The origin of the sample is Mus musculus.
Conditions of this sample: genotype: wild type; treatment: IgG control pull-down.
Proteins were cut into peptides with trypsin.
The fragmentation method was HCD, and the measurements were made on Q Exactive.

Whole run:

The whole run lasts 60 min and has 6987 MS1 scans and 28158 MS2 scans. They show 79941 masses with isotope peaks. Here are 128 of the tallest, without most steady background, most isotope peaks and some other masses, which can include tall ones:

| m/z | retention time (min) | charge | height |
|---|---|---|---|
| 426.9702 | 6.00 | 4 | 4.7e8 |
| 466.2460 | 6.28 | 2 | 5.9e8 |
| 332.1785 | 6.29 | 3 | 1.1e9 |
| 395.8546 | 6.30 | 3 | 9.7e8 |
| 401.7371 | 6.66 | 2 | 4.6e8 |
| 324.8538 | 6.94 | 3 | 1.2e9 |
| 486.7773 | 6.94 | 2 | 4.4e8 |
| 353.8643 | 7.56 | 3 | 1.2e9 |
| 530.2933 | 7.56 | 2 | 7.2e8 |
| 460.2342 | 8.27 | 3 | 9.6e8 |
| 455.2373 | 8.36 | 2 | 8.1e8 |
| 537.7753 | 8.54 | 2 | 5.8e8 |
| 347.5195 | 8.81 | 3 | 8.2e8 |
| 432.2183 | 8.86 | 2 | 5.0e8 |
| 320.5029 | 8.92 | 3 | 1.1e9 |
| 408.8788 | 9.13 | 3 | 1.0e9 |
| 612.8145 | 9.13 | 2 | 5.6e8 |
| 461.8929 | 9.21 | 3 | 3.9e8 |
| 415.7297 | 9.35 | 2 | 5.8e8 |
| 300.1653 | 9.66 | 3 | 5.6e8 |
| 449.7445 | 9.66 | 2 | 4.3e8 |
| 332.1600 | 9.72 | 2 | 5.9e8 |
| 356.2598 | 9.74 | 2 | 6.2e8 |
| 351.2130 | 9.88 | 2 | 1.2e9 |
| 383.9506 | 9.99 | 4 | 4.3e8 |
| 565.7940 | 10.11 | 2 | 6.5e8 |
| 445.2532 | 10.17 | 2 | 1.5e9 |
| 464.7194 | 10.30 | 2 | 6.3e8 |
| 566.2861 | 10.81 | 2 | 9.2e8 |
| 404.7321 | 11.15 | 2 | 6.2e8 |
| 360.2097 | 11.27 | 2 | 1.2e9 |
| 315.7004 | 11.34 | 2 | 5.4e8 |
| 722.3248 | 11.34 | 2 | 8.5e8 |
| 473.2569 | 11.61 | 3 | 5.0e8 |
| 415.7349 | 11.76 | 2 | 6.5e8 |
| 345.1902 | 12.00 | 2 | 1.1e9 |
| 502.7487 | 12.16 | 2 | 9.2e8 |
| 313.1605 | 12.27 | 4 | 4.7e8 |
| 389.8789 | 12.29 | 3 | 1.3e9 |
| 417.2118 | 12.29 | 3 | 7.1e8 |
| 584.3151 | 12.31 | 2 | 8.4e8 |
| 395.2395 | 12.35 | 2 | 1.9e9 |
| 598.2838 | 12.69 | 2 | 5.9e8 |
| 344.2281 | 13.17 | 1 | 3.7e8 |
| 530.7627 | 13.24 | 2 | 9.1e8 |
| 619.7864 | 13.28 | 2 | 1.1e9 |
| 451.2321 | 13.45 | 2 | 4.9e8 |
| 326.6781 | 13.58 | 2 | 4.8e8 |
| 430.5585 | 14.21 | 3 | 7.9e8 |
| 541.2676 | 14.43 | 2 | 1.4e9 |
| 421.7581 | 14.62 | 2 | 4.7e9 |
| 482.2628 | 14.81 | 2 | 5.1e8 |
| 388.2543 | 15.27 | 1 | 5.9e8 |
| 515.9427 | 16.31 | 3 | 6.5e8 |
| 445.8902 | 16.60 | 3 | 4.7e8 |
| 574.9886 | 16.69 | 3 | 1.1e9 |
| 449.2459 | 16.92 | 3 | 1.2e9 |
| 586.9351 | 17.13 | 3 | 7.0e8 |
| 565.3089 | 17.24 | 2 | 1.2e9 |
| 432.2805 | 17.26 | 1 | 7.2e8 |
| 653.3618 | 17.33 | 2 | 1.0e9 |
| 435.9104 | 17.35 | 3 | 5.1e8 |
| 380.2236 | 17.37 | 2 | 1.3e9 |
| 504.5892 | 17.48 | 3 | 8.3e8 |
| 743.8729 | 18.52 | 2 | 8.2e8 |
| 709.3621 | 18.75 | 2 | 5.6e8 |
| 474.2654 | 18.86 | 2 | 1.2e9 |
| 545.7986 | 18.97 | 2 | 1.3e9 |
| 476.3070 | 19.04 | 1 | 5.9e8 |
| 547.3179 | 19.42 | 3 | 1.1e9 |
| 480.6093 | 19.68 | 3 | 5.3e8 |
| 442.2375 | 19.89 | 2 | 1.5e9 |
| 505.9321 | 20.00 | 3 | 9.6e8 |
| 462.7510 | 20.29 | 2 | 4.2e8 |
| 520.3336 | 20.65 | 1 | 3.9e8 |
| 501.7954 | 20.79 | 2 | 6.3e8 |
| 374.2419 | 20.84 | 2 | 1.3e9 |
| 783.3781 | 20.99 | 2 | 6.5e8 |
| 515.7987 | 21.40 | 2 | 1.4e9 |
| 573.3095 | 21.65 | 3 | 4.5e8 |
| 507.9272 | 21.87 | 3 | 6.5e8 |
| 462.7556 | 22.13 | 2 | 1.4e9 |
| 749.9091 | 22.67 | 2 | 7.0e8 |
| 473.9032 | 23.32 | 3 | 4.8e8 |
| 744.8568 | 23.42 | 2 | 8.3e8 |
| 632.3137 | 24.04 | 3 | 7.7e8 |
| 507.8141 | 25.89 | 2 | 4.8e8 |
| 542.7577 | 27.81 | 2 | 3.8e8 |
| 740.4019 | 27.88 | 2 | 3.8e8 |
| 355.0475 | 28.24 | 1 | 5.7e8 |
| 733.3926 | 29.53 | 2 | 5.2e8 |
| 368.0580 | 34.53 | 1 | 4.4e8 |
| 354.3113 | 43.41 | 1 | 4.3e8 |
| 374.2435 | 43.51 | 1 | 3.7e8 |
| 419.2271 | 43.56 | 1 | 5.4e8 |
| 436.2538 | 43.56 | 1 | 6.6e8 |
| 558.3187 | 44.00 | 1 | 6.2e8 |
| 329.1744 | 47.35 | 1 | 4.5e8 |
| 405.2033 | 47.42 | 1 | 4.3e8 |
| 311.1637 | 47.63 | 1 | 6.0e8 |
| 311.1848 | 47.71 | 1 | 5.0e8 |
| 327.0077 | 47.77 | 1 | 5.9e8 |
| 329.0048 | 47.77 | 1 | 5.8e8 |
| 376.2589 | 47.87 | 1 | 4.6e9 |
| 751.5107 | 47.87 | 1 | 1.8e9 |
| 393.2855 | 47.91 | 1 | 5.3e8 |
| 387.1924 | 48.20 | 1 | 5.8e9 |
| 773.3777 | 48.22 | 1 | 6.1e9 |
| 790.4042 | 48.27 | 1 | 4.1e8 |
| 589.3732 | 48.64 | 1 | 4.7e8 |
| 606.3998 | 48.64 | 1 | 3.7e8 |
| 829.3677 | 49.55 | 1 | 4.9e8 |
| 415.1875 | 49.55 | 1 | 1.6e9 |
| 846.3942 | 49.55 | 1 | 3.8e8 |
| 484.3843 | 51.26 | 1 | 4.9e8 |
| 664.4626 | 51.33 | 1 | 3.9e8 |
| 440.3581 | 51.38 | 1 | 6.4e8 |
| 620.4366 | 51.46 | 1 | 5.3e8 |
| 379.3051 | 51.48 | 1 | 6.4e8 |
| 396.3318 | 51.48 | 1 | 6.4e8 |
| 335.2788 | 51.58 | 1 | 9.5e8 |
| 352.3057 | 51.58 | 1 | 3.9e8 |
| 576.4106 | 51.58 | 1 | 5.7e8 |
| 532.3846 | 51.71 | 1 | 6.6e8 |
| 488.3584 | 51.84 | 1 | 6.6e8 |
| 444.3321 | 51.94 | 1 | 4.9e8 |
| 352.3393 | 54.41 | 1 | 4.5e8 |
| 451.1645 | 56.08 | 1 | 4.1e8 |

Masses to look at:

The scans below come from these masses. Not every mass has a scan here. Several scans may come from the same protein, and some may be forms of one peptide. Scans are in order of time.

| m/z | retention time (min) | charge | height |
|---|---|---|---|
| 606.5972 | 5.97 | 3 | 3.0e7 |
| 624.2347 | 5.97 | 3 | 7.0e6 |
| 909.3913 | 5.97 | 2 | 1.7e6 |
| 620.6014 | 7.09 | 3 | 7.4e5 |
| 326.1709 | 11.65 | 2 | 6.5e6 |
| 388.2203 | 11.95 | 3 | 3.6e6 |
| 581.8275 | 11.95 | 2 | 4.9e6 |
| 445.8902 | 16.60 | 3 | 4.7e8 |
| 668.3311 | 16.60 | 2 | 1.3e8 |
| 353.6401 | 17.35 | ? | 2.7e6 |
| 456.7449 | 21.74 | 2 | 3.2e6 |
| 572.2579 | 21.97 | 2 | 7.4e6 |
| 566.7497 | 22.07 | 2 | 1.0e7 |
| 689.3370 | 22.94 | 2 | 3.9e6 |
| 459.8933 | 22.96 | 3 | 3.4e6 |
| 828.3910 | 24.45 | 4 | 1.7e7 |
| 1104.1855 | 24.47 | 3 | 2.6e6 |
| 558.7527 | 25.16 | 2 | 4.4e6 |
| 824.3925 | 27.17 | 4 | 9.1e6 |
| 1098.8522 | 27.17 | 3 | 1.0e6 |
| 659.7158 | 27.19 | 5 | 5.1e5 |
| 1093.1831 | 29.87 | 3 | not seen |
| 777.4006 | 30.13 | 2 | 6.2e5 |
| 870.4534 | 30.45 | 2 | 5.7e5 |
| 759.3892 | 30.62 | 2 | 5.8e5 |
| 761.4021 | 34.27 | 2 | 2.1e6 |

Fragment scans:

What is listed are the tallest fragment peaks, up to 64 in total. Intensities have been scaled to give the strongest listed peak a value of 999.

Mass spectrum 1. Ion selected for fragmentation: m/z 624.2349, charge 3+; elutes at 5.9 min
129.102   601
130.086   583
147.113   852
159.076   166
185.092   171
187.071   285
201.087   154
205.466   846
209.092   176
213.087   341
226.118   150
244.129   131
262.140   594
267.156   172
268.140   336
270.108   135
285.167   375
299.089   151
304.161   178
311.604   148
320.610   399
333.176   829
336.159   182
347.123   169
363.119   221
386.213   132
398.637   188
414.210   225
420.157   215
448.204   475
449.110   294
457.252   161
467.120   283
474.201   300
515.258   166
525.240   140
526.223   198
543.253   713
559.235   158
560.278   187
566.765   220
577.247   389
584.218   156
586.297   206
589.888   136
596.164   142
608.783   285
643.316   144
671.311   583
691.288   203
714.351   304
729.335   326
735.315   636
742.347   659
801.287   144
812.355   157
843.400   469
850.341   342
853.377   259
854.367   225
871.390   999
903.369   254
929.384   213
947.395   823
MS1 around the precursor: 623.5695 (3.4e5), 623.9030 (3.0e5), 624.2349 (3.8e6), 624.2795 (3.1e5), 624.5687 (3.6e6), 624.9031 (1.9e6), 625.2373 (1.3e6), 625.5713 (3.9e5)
Matches: no reliable match

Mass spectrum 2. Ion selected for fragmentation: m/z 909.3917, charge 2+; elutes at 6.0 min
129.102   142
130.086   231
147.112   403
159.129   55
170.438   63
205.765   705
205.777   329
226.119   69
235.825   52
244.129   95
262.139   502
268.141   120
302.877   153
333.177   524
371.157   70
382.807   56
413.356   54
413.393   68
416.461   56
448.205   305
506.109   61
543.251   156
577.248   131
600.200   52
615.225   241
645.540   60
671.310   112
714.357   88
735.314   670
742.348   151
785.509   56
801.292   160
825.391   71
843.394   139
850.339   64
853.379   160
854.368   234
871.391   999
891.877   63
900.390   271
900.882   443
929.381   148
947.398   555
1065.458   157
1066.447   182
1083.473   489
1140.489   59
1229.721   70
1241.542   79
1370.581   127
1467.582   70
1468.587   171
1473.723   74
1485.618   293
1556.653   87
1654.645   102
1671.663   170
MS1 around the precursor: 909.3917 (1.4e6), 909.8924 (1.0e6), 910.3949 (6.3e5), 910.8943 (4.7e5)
Matches:
1. QREEQAEPDGTEDADK	99%
Ions assigned:
mz,ion
871.391,b7
735.314,y7
947.398,y9
333.177,y3
262.139,y2
1083.473,b9
900.882,precursor-NH3++
147.112,y1
448.205,y4
1485.618,b13
900.390,precursor-H2O++
615.225,internal PDGTED
854.368,b7-NH3
130.086,y1-NH3
1066.447,b9-NH3
1468.587,b13-NH3
1671.663,b15
853.379,b7-H2O
1065.458,b9-H2O
543.251,b4
742.348,b6
929.381,y9-H2O
129.102,y1-H2O
843.394,a7
577.248,y5
1370.581,b12
268.141,b2-NH3
671.310,b5
1654.645,b15-NH3
244.129,y2-H2O
714.357,a6
1556.653,b14
1241.542,b11
1467.582,b13-H2O
371.157,internal PDGT
850.339,y8
1140.489,b10

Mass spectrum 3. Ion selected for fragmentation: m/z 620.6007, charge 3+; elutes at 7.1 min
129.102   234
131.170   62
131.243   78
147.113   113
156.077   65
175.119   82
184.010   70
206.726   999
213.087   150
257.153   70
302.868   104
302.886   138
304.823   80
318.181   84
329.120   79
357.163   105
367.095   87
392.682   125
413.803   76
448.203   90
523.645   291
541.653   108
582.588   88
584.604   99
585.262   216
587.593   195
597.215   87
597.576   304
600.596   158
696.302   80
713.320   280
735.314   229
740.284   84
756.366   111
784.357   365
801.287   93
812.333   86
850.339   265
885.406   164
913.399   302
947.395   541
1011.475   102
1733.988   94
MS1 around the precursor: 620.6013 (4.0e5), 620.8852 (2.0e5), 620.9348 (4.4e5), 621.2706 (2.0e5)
Against scan 2, this peptide measures about 42.01 Da heavier. Recurring here: that scan's y1, y4, y7, y8 and y9. Shifted by that mass: scan 2's b4 to 585.262, b5 to 713.320, b6 to 784.357, b7 to 913.399.
Matches:
1. [Acetyl]-QREEQAEPDGTEDADK	85%
Ions assigned:
mz,ion
947.395,y9
784.357,b6
913.399,b7
713.320,b5
850.339,y8
129.102,y1-H2O
735.314,y7
585.262,b4
885.406,a7
392.682,b6++
147.113,y1
756.366,a6
357.163,b5++
448.203,y4

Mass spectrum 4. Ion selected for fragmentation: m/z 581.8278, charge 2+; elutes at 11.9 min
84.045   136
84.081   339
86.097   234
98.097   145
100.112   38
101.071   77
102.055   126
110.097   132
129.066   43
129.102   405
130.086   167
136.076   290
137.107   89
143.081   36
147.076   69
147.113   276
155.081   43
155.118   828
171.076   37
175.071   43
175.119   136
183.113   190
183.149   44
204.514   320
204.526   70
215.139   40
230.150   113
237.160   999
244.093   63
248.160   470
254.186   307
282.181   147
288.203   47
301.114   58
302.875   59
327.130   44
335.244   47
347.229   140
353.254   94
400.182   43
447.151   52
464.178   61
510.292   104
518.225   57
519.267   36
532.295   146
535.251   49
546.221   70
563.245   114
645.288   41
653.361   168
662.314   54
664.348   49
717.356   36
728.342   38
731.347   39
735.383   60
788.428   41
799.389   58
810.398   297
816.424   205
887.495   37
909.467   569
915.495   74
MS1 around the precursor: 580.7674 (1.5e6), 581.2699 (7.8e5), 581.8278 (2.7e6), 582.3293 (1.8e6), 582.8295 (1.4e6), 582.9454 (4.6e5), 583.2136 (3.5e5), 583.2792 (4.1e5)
Matches:
1. [Delta:H(2)C(2)]-VKVGNEYVTK	85%
Ions assigned:
mz,ion
237.160,b2-NH3
909.467,y8
248.160,y2
129.102,y1-H2O
84.081,imm(K-NH3)
254.186,b2
810.398,y7
136.076,imm(Y)
147.113,y1
816.424,b7
653.361,b6
130.086,y1-NH3
98.097,a1
347.229,y3
84.045,imm(E-H2O)
102.055,imm(E)
230.150,y2-H2O
510.292,y4
353.254,b3
915.495,b8
244.093,internal NE
464.178,internal GNEY
301.114,internal GNE
335.244,b3-H2O
400.182,internal VGNE
788.428,a7
887.495,a8

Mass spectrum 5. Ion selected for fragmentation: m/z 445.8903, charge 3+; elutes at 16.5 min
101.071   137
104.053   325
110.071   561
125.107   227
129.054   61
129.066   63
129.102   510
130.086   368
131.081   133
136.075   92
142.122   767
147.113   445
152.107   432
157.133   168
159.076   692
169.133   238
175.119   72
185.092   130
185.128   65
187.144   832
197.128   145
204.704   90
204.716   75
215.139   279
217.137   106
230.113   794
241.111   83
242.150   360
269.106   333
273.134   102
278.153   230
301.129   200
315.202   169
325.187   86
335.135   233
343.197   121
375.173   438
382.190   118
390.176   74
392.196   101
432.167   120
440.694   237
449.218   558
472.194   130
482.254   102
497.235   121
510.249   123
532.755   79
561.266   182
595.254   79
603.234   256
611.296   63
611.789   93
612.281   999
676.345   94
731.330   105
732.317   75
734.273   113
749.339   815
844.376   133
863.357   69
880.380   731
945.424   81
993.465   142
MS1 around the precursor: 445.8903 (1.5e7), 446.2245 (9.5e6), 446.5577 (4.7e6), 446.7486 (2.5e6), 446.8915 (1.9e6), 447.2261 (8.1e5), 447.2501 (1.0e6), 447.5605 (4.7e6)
Matches:
1. LTGAIMHYGNMK	99%
Ions assigned:
mz,ion
612.281,y5
187.144,a2
749.339,y6
230.113,internal TGA
880.380,y7
159.076,internal TG
110.071,imm(H)
449.218,y4
129.102,y1-H2O
147.113,y1
375.173,y6++
130.086,y1-NH3
242.150,internal GAI
269.106,internal MH
104.053,imm(M)
215.139,b2
440.694,y7++
335.135,internal YGN
278.153,y2
301.129,internal HY
561.266,y10++
315.202,a4
157.133,internal AI-CO
197.128,b2-H2O
993.465,y8
101.071,internal GA-CO
131.081,internal TG-CO
472.194,internal HYGN
497.235,y8++
343.197,b4
432.167,internal MHY
382.190,internal IMH
273.134,internal HY-CO
392.196,y3
611.789,y11++
136.075,imm(Y)
325.187,b4-H2O
241.111,internal MH-CO
532.755,y9++
595.254,y5-NH3
732.317,y6-NH3
863.357,y7-NH3
185.128,internal AI
129.066,internal GA

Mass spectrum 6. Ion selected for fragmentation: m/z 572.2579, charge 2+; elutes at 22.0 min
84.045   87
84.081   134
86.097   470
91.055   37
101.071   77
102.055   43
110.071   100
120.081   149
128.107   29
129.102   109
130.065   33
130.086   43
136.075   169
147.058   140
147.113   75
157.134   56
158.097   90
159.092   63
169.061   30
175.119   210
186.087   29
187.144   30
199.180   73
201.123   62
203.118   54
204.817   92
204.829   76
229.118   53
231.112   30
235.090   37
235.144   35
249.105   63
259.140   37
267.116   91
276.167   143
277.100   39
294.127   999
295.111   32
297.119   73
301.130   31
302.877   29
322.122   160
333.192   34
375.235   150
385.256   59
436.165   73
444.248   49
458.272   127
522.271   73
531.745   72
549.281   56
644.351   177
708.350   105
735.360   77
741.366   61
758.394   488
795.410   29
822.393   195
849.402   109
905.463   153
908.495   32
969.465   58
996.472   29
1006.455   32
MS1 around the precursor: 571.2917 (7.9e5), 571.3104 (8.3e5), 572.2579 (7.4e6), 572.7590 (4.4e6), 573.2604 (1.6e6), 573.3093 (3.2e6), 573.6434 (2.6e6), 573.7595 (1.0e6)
Matches:
1. [Carbamyl]-MFNWM[Oxidation]VTR	85%
Ions assigned:
mz,ion
294.127,a2
758.394,y6-CH4SO
175.119,y1
822.393,y6
644.351,y5-CH4SO
322.122,b2
905.463,y7-CH4SO
375.235,y3
120.081,imm(F)
276.167,y2
147.058,a1
458.272,y4-CH4SO
708.350,y5
436.165,b3
522.271,y4
159.092,imm(W)
969.465,y7
259.140,y2-NH3

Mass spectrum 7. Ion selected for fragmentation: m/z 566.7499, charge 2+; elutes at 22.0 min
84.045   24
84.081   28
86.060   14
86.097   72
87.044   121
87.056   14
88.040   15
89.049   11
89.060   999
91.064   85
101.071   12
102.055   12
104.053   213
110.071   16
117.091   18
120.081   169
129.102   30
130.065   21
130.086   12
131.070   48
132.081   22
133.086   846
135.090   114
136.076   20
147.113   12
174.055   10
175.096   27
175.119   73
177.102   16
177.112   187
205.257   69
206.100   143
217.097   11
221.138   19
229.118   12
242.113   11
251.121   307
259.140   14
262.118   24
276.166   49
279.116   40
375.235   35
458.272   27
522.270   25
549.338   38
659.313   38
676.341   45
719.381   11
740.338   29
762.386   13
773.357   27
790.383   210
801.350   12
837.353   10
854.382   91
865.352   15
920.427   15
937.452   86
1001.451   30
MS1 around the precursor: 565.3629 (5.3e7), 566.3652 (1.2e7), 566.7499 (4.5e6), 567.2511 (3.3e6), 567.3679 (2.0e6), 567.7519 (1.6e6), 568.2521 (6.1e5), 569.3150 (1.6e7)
Compared with scan 6, the neutral mass is about 11.02 Da lighter. The peaks in common include that scan's y1, y2, y3 and y4.
Matches:
1. MFNW[Dioxidation]M[Oxidation]VTR	75%
Ions assigned:
mz,ion
251.121,a2
104.053,imm(M)
790.383,y6-CH4SO
120.081,imm(F)
854.382,y6
937.452,y7-CH4SO
175.119,y1
276.166,y2
676.341,y5-CH4SO
279.116,b2
375.235,y3
1001.451,y7
740.338,y5
458.272,y4-CH4SO
522.270,y4
87.056,imm(N)
259.140,y2-NH3
837.353,y6-NH3

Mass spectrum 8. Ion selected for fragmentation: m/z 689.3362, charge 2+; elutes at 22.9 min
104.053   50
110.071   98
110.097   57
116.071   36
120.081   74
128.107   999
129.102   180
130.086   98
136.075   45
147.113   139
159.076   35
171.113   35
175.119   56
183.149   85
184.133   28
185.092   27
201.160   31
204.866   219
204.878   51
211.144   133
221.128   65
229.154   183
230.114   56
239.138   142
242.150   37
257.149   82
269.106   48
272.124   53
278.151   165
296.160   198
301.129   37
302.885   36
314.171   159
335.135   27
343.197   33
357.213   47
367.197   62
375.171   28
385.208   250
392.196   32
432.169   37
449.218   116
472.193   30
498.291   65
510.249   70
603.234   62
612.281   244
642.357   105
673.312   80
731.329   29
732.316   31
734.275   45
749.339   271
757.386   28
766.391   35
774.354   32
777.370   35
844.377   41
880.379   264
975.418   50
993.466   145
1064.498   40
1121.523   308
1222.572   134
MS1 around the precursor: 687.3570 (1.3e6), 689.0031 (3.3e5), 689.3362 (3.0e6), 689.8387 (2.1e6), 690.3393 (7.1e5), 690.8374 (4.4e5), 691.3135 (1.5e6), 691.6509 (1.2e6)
Against scan 5, this peptide measures about 42.01 Da heavier. Recurring here: scan 5's y2, y3, y4, y5, y6, y6++, y7 and y8. Shifted by that mass: that scan's b2 to 257.149, b4 to 385.208.
Matches:
1. [Acetyl]-LTGAIMHYGNMK	90%
Ions assigned:
mz,ion
128.107,a1
1121.523,y10
749.339,y6
880.379,y7
385.208,b4
612.281,y5
296.160,b3-H2O
229.154,a2
129.102,y1-H2O
278.151,y2
314.171,b3
993.466,y8
239.138,b2-H2O
147.113,y1
1222.572,y11
449.218,y4
110.071,imm(H)
130.086,y1-NH3
257.149,b2
498.291,b5
367.197,b4-H2O
230.114,internal TGA
104.053,imm(M)
269.106,internal MH
357.213,a4
136.075,imm(Y)
1064.498,y9
242.150,internal GAI
432.169,internal MHY
301.129,internal HY
766.391,b7
159.076,internal TG
343.197,internal TGAI
392.196,y3
732.316,y6-NH3
472.193,internal HYGN
375.171,y6++
335.135,internal YGN

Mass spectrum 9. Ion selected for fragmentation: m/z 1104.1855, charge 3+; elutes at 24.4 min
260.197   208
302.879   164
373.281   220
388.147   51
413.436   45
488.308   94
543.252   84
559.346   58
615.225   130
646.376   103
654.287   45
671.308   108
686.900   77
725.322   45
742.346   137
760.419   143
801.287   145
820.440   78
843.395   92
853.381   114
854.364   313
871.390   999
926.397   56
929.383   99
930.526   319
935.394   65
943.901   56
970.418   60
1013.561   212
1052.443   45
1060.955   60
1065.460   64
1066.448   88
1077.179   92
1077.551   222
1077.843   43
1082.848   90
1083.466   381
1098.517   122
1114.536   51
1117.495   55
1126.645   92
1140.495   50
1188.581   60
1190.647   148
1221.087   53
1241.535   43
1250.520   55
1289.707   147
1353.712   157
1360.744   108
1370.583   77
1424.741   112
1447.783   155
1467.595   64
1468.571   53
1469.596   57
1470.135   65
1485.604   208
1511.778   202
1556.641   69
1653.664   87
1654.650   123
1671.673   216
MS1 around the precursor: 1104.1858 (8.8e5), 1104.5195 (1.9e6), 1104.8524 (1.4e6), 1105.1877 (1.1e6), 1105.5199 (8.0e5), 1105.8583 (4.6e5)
Relative to scan 2, this peptide measures about 1492.77 Da heavier. Recurring here: scan 2's b7, b9, b10, b11, b12, b13, b14 and b15.
Matches:
1. QREEQAEPDGTEDADKSAYLM[Oxidation]GLNSADLLK	99%
Ions assigned:
mz,ion
871.390,b7
1083.466,b9
930.526,y9
854.364,b7-NH3
1077.551,y10
373.281,y3
1671.673,b15
1013.561,y10-CH4SO
260.197,y2
1485.604,b13
1511.778,y14
1353.712,y12
1447.783,y14-CH4SO
1190.647,y11
1289.707,y12-CH4SO
760.419,y7
742.346,b6
615.225,internal PDGTED
1654.650,b15-NH3
1098.517,precursor-NH3+++
853.381,b7-H2O
1424.741,y13
671.308,b5
1360.744,y13-CH4SO
646.376,y6
488.308,y4
1126.645,y11-CH4SO
843.395,a7
1082.848,precursor-CH4SO+++
1066.448,b9-NH3
1653.664,b15-H2O
543.252,b4
820.440,y15++
1370.583,b12
1556.641,b14
935.394,b17-NH3++
1467.595,b13-H2O
1065.460,b9-H2O
970.418,b18-H2O++
1060.955,b19++
559.346,y5
943.901,b17++
1117.495,b20++
1468.571,b13-NH3
1114.536,y21++
388.147,internal NSAD
1140.495,b10
1052.443,b19-NH3++
654.287,b5-NH3
725.322,b6-NH3
1241.535,b11

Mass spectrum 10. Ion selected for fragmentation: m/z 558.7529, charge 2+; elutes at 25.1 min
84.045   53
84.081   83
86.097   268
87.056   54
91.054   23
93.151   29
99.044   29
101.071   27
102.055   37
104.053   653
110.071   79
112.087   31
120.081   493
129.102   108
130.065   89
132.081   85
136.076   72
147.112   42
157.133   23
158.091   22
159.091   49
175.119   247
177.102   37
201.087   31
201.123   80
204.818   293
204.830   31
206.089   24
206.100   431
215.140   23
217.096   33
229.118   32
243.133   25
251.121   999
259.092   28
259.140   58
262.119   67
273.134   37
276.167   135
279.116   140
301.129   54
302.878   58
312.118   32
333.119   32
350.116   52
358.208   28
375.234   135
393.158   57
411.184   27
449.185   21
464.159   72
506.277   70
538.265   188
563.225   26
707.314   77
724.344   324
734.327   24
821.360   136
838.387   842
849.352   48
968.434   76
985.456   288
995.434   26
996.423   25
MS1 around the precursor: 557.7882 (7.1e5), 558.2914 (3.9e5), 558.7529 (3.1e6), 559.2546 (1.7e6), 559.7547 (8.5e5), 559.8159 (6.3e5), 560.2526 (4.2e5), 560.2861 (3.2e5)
Relative to scan 6, the neutral mass is about 27.01 Da lighter. The peaks in common include that scan's y1, y2 and y3.
Matches:
1. MFNWM[Dioxidation]VTR	55%
2. MFNW[Dioxidation]MVTR	35%
Too few site-determining ions to place the modification firmly.
Ions assigned (first sequence):
mz,ion
251.121,a2
838.387,y6
104.053,imm(M)
120.081,imm(F)
724.344,y5
985.456,y7
175.119,y1
538.265,y4
279.116,b2
821.360,y6-NH3
276.167,y2
375.234,y3
201.123,internal VT
707.314,y5-NH3
968.434,y7-NH3
464.159,internal NWM[Dioxidation]
262.119,internal FN
259.140,y2-NH3
393.158,b3
301.129,internal NW
87.056,imm(N)
350.116,internal WM[Dioxidation]
159.091,imm(W)
273.134,internal NW-CO
112.087,imm(R-NH3)
358.208,y3-NH3
411.184,y6-NH3++
563.225,internal NWM[Dioxidation]V
158.091,y1-NH3
449.185,internal WM[Dioxidation]V

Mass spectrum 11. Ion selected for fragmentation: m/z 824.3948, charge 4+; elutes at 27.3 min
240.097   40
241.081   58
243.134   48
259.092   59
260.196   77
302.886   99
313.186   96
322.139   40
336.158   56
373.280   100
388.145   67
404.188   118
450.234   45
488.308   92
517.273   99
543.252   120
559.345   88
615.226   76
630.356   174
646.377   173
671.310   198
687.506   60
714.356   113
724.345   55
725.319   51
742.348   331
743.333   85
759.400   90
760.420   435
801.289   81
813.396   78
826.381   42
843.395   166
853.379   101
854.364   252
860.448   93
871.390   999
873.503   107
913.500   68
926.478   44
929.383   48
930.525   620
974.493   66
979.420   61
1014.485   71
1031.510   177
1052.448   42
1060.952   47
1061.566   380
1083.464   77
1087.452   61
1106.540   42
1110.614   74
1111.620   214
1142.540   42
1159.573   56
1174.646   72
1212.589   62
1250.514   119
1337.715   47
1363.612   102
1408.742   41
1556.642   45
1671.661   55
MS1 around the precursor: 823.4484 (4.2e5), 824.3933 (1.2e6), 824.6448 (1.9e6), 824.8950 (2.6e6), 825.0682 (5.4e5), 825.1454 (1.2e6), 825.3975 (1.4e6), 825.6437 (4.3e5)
Against scan 9, the neutral mass is about 15.98 Da lighter. Shared peaks include that scan's b19++, y2, y3, y4, y5, y6, y7 and y9. Moved by the same mass, divided by the ion's charge: that scan's y10 to 1061.566, y11 to 1174.646, y12 to 1337.715, y13 to 1408.742, y21++ to 1106.540.
Matches:
1. QREEQAEPDGTEDADKSAYLMGLNSADLLK	99%
Ions assigned:
mz,ion
871.390,b7
930.525,y9
760.420,y7
1061.566,y10
742.348,b6
854.364,b7-NH3
671.310,b5
646.377,y6
843.395,a7
543.252,b4
714.356,a6
873.503,y8
853.379,b7-H2O
373.280,y3
488.308,y4
559.345,y5
260.196,y2
1083.464,b9
615.226,internal PDGTED
1174.646,y11
913.500,y9-NH3
388.145,internal NSAD
1212.589,y23++
979.420,b18++
259.092,internal EE
241.081,internal EE-H2O
336.158,b5++
1671.661,b15
725.319,b6-NH3
1060.952,b19++
1337.715,y12
450.234,internal KSAY
1556.642,b14
1052.448,b19-NH3++
1106.540,y21++
1408.742,y13
322.139,internal SAY

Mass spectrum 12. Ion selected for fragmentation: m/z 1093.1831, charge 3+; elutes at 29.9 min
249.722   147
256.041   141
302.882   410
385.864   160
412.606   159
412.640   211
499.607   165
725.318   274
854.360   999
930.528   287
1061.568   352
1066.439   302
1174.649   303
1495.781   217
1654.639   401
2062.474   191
Matches:
1. Q[Ammonia-loss]REEQAEPDGTEDADKSAYLMGLNSADLLK	20%
2. QREEQ[Ammonia-loss]AEPDGTEDADKSAYLMGLNSADLLK	20%
Too few site-determining ions to place the modification firmly.
Ions assigned (first sequence):
mz,ion
854.360,b7
1654.639,b15
1061.568,y10
1174.649,y11
1066.439,b9
930.528,y9
725.318,b6
1495.781,y14

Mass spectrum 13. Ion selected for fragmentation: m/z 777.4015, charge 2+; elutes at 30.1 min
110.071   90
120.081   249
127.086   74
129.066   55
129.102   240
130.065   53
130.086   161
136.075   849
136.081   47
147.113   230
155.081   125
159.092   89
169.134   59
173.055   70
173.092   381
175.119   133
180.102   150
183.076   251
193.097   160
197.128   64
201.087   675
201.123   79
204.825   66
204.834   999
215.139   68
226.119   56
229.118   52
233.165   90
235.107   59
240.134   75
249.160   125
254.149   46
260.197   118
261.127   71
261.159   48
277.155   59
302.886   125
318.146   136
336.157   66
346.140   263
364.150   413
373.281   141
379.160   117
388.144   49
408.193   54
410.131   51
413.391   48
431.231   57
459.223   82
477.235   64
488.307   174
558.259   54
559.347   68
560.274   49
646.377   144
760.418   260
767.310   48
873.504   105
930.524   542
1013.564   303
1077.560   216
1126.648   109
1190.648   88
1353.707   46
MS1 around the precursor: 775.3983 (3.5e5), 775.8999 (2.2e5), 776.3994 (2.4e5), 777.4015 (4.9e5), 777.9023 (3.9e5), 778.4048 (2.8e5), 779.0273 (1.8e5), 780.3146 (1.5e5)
Against scan 9, the neutral mass is about 1756.75 Da lighter. Shared peaks include that scan's y4, y5, y6, y7, y9, y10, y11 and y12.
Matches:
1. [Acetyl]-SAYLM[Oxidation]GLNSADLLK	75%
Ions assigned:
mz,ion
136.075,imm(Y)
201.087,b2
930.524,y9
364.150,b3
173.092,a2
1013.564,y10-CH4SO
346.140,b3-H2O
760.418,y7
183.076,b2-H2O
129.102,y1-H2O
147.113,y1
1077.560,y10
488.307,y4
130.086,y1-NH3
646.377,y6
373.281,y3
318.146,internal LM[Oxidation]G
249.160,internal YL-CO
260.197,y2
1126.648,y11-CH4SO
873.504,y8
1190.648,y11
459.223,b4-H2O
201.123,internal DL-CO
261.127,internal LM[Oxidation]
559.347,y5
336.157,a3
477.235,b4
277.155,internal YL
235.107,internal AY
431.231,internal LM[Oxidation]GL
229.118,internal DL
560.274,b5-CH4SO
388.144,internal NSAD
1353.707,y12

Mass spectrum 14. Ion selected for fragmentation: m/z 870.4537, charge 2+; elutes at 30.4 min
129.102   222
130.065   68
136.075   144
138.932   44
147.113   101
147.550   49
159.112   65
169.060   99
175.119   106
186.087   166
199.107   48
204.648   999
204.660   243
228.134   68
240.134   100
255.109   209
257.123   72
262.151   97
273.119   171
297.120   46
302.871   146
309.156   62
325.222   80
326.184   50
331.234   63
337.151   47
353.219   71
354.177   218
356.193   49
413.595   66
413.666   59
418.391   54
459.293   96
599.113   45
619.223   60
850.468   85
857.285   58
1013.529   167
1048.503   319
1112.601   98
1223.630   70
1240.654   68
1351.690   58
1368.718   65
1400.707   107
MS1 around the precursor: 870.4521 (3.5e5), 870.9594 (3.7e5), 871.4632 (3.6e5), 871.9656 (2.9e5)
Matches:
1. GQSVQQVYYS[Formyl]IGALAK	85%
Ions assigned:
mz,ion
129.102,y1-H2O
354.177,b4-H2O
255.109,b3-H2O
273.119,b3
1013.529,y9
186.087,b2
136.075,imm(Y)
147.113,y1
169.060,b2-NH3
1112.601,y10
459.293,y5
850.468,y8
1223.630,y11-NH3
1240.654,y11
1368.718,y12
331.234,y3
1351.690,y12-NH3
356.193,internal VQQ

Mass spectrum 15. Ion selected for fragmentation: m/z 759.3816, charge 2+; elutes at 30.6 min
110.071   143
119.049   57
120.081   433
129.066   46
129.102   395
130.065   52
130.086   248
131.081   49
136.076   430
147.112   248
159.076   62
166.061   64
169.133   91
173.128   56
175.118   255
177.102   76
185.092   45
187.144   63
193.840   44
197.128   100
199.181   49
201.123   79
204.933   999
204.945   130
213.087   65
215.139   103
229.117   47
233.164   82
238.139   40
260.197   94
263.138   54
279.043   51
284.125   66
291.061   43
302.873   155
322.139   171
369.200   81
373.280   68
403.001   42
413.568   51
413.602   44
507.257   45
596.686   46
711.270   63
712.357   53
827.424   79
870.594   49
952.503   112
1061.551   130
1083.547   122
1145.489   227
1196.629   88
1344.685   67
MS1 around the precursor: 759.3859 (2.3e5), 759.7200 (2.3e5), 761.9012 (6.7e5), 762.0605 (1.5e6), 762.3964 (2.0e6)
Matches:
1. SAYLMGLNSADLLK plus a sodium ion in place of a proton (+21.982 Da), site not determined	90%
Ions assigned:
mz,ion
136.076,imm(Y)
129.102,y1-H2O
147.112,y1
130.086,y1-NH3
1145.489,b11
322.139,b3
1083.547,y10
952.503,y9
260.197,y2
1196.629,y11
373.280,y3
159.076,b2
131.081,a2

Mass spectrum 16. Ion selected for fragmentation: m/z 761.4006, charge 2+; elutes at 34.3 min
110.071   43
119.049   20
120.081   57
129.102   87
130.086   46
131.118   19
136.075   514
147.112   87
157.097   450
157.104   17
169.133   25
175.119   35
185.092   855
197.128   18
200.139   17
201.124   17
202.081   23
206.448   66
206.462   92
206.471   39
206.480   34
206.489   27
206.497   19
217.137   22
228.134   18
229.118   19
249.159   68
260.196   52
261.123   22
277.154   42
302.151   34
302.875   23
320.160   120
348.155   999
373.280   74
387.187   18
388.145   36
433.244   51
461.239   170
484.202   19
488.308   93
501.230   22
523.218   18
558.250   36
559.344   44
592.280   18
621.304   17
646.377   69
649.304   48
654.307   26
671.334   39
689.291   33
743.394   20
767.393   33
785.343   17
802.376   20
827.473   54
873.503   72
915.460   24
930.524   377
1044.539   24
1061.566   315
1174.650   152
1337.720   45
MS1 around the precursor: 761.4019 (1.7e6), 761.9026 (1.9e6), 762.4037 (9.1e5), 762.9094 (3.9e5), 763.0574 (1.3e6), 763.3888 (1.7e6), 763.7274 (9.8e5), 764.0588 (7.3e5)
Against scan 15, the neutral mass is about 4.04 Da heavier. The peaks in common include scan 15's y1, y2 and y3.
Matches:
1. [Delta:H(2)C(2)]-SAYLMGLNSADLLK	85%
Ions assigned:
mz,ion
348.155,b3
185.092,b2
136.075,imm(Y)
157.097,a2
930.524,y9
1061.566,y10
461.239,b4
1174.650,y11
320.160,a3
488.308,y4
129.102,y1-H2O
147.112,y1
373.280,y3
873.503,y8
646.377,y6
249.159,internal YL-CO
260.196,y2
433.244,a4
649.304,b6
130.086,y1-NH3
1337.720,y12
559.344,y5
277.154,internal YL
388.145,internal NSAD
302.151,internal LMG
1044.539,y10-NH3
202.081,internal NS
743.394,y7-NH3
229.118,internal DL
228.134,internal LN
592.280,b5
387.187,internal SADL
201.124,internal DL-CO
200.139,internal LN-CO
621.304,a6

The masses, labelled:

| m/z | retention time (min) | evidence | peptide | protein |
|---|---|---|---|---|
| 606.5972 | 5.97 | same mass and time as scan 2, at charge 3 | QREEQAEPDGTEDADK | Myh6 |
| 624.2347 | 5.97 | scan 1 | unlabelled | - |
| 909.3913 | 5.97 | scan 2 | QREEQAEPDGTEDADK | Myh6 |
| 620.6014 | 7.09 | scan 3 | [Acetyl]-QREEQAEPDGTEDADK | Myh6 |
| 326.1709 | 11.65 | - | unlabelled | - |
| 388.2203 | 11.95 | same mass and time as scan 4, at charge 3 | [Delta:H(2)C(2)]-VKVGNEYVTK | Myh6 (or a close relative) |
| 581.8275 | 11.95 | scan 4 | [Delta:H(2)C(2)]-VKVGNEYVTK | Myh6 (or a close relative) |
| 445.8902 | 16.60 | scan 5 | LTGAIMHYGNMK | Myh6 |
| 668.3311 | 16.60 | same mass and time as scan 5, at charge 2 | LTGAIMHYGNMK | Myh6 |
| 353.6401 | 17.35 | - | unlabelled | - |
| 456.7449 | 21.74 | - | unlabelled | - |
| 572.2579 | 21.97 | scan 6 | [Carbamyl]-MFNWM[Oxidation]VTR | Myh6 (or a close relative) |
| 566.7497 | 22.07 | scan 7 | MFNW[Dioxidation]M[Oxidation]VTR (uncertain) | Myh6 (or a close relative), if the peptide is right |
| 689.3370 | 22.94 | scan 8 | [Acetyl]-LTGAIMHYGNMK | Myh6 |
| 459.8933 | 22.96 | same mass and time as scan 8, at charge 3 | [Acetyl]-LTGAIMHYGNMK | Myh6 |
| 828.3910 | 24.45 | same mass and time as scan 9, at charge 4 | QREEQAEPDGTEDADKSAYLM[Oxidation]GLNSADLLK | Myh6 |
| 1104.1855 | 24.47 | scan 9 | QREEQAEPDGTEDADKSAYLM[Oxidation]GLNSADLLK | Myh6 |
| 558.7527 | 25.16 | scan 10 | MFNWM[Dioxidation]VTR (site uncertain) | Myh6 (or a close relative) |
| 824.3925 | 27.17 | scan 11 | QREEQAEPDGTEDADKSAYLMGLNSADLLK | Myh6 |
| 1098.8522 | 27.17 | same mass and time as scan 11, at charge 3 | QREEQAEPDGTEDADKSAYLMGLNSADLLK | Myh6 |
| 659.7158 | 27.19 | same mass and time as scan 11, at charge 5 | QREEQAEPDGTEDADKSAYLMGLNSADLLK | Myh6 |
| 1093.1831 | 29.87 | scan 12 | Q[Ammonia-loss]REEQAEPDGTEDADKSAYLMGLNSADLLK (only a guess) | Myh6, if the peptide is right |
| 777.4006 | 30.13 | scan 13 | [Acetyl]-SAYLM[Oxidation]GLNSADLLK (uncertain) | Myh6 (or a close relative), if the peptide is right |
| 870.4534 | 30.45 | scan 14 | GQSVQQVYYS[Formyl]IGALAK | Myh6 |
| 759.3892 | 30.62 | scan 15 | SAYLMGLNSADLLK with a sodium ion in place of a proton (+21.982 Da) (unlocalised) | Myh6 (or a close relative) |
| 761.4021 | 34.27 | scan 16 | [Delta:H(2)C(2)]-SAYLMGLNSADLLK | Myh6 (or a close relative) |

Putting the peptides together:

- Scans 2, 3, 4, 5, 6, 8, 9, 10, 11, 14, 15 and 16: 7 peptides of Myosin-6 (Myh6, Q02566). These scans cover residues 353-364, 369-398, 405-430 and 436-443 of its 1938 residues. 3 of the peptides could also come from a close relative. Scans 7, 12 and 13 may belong here too.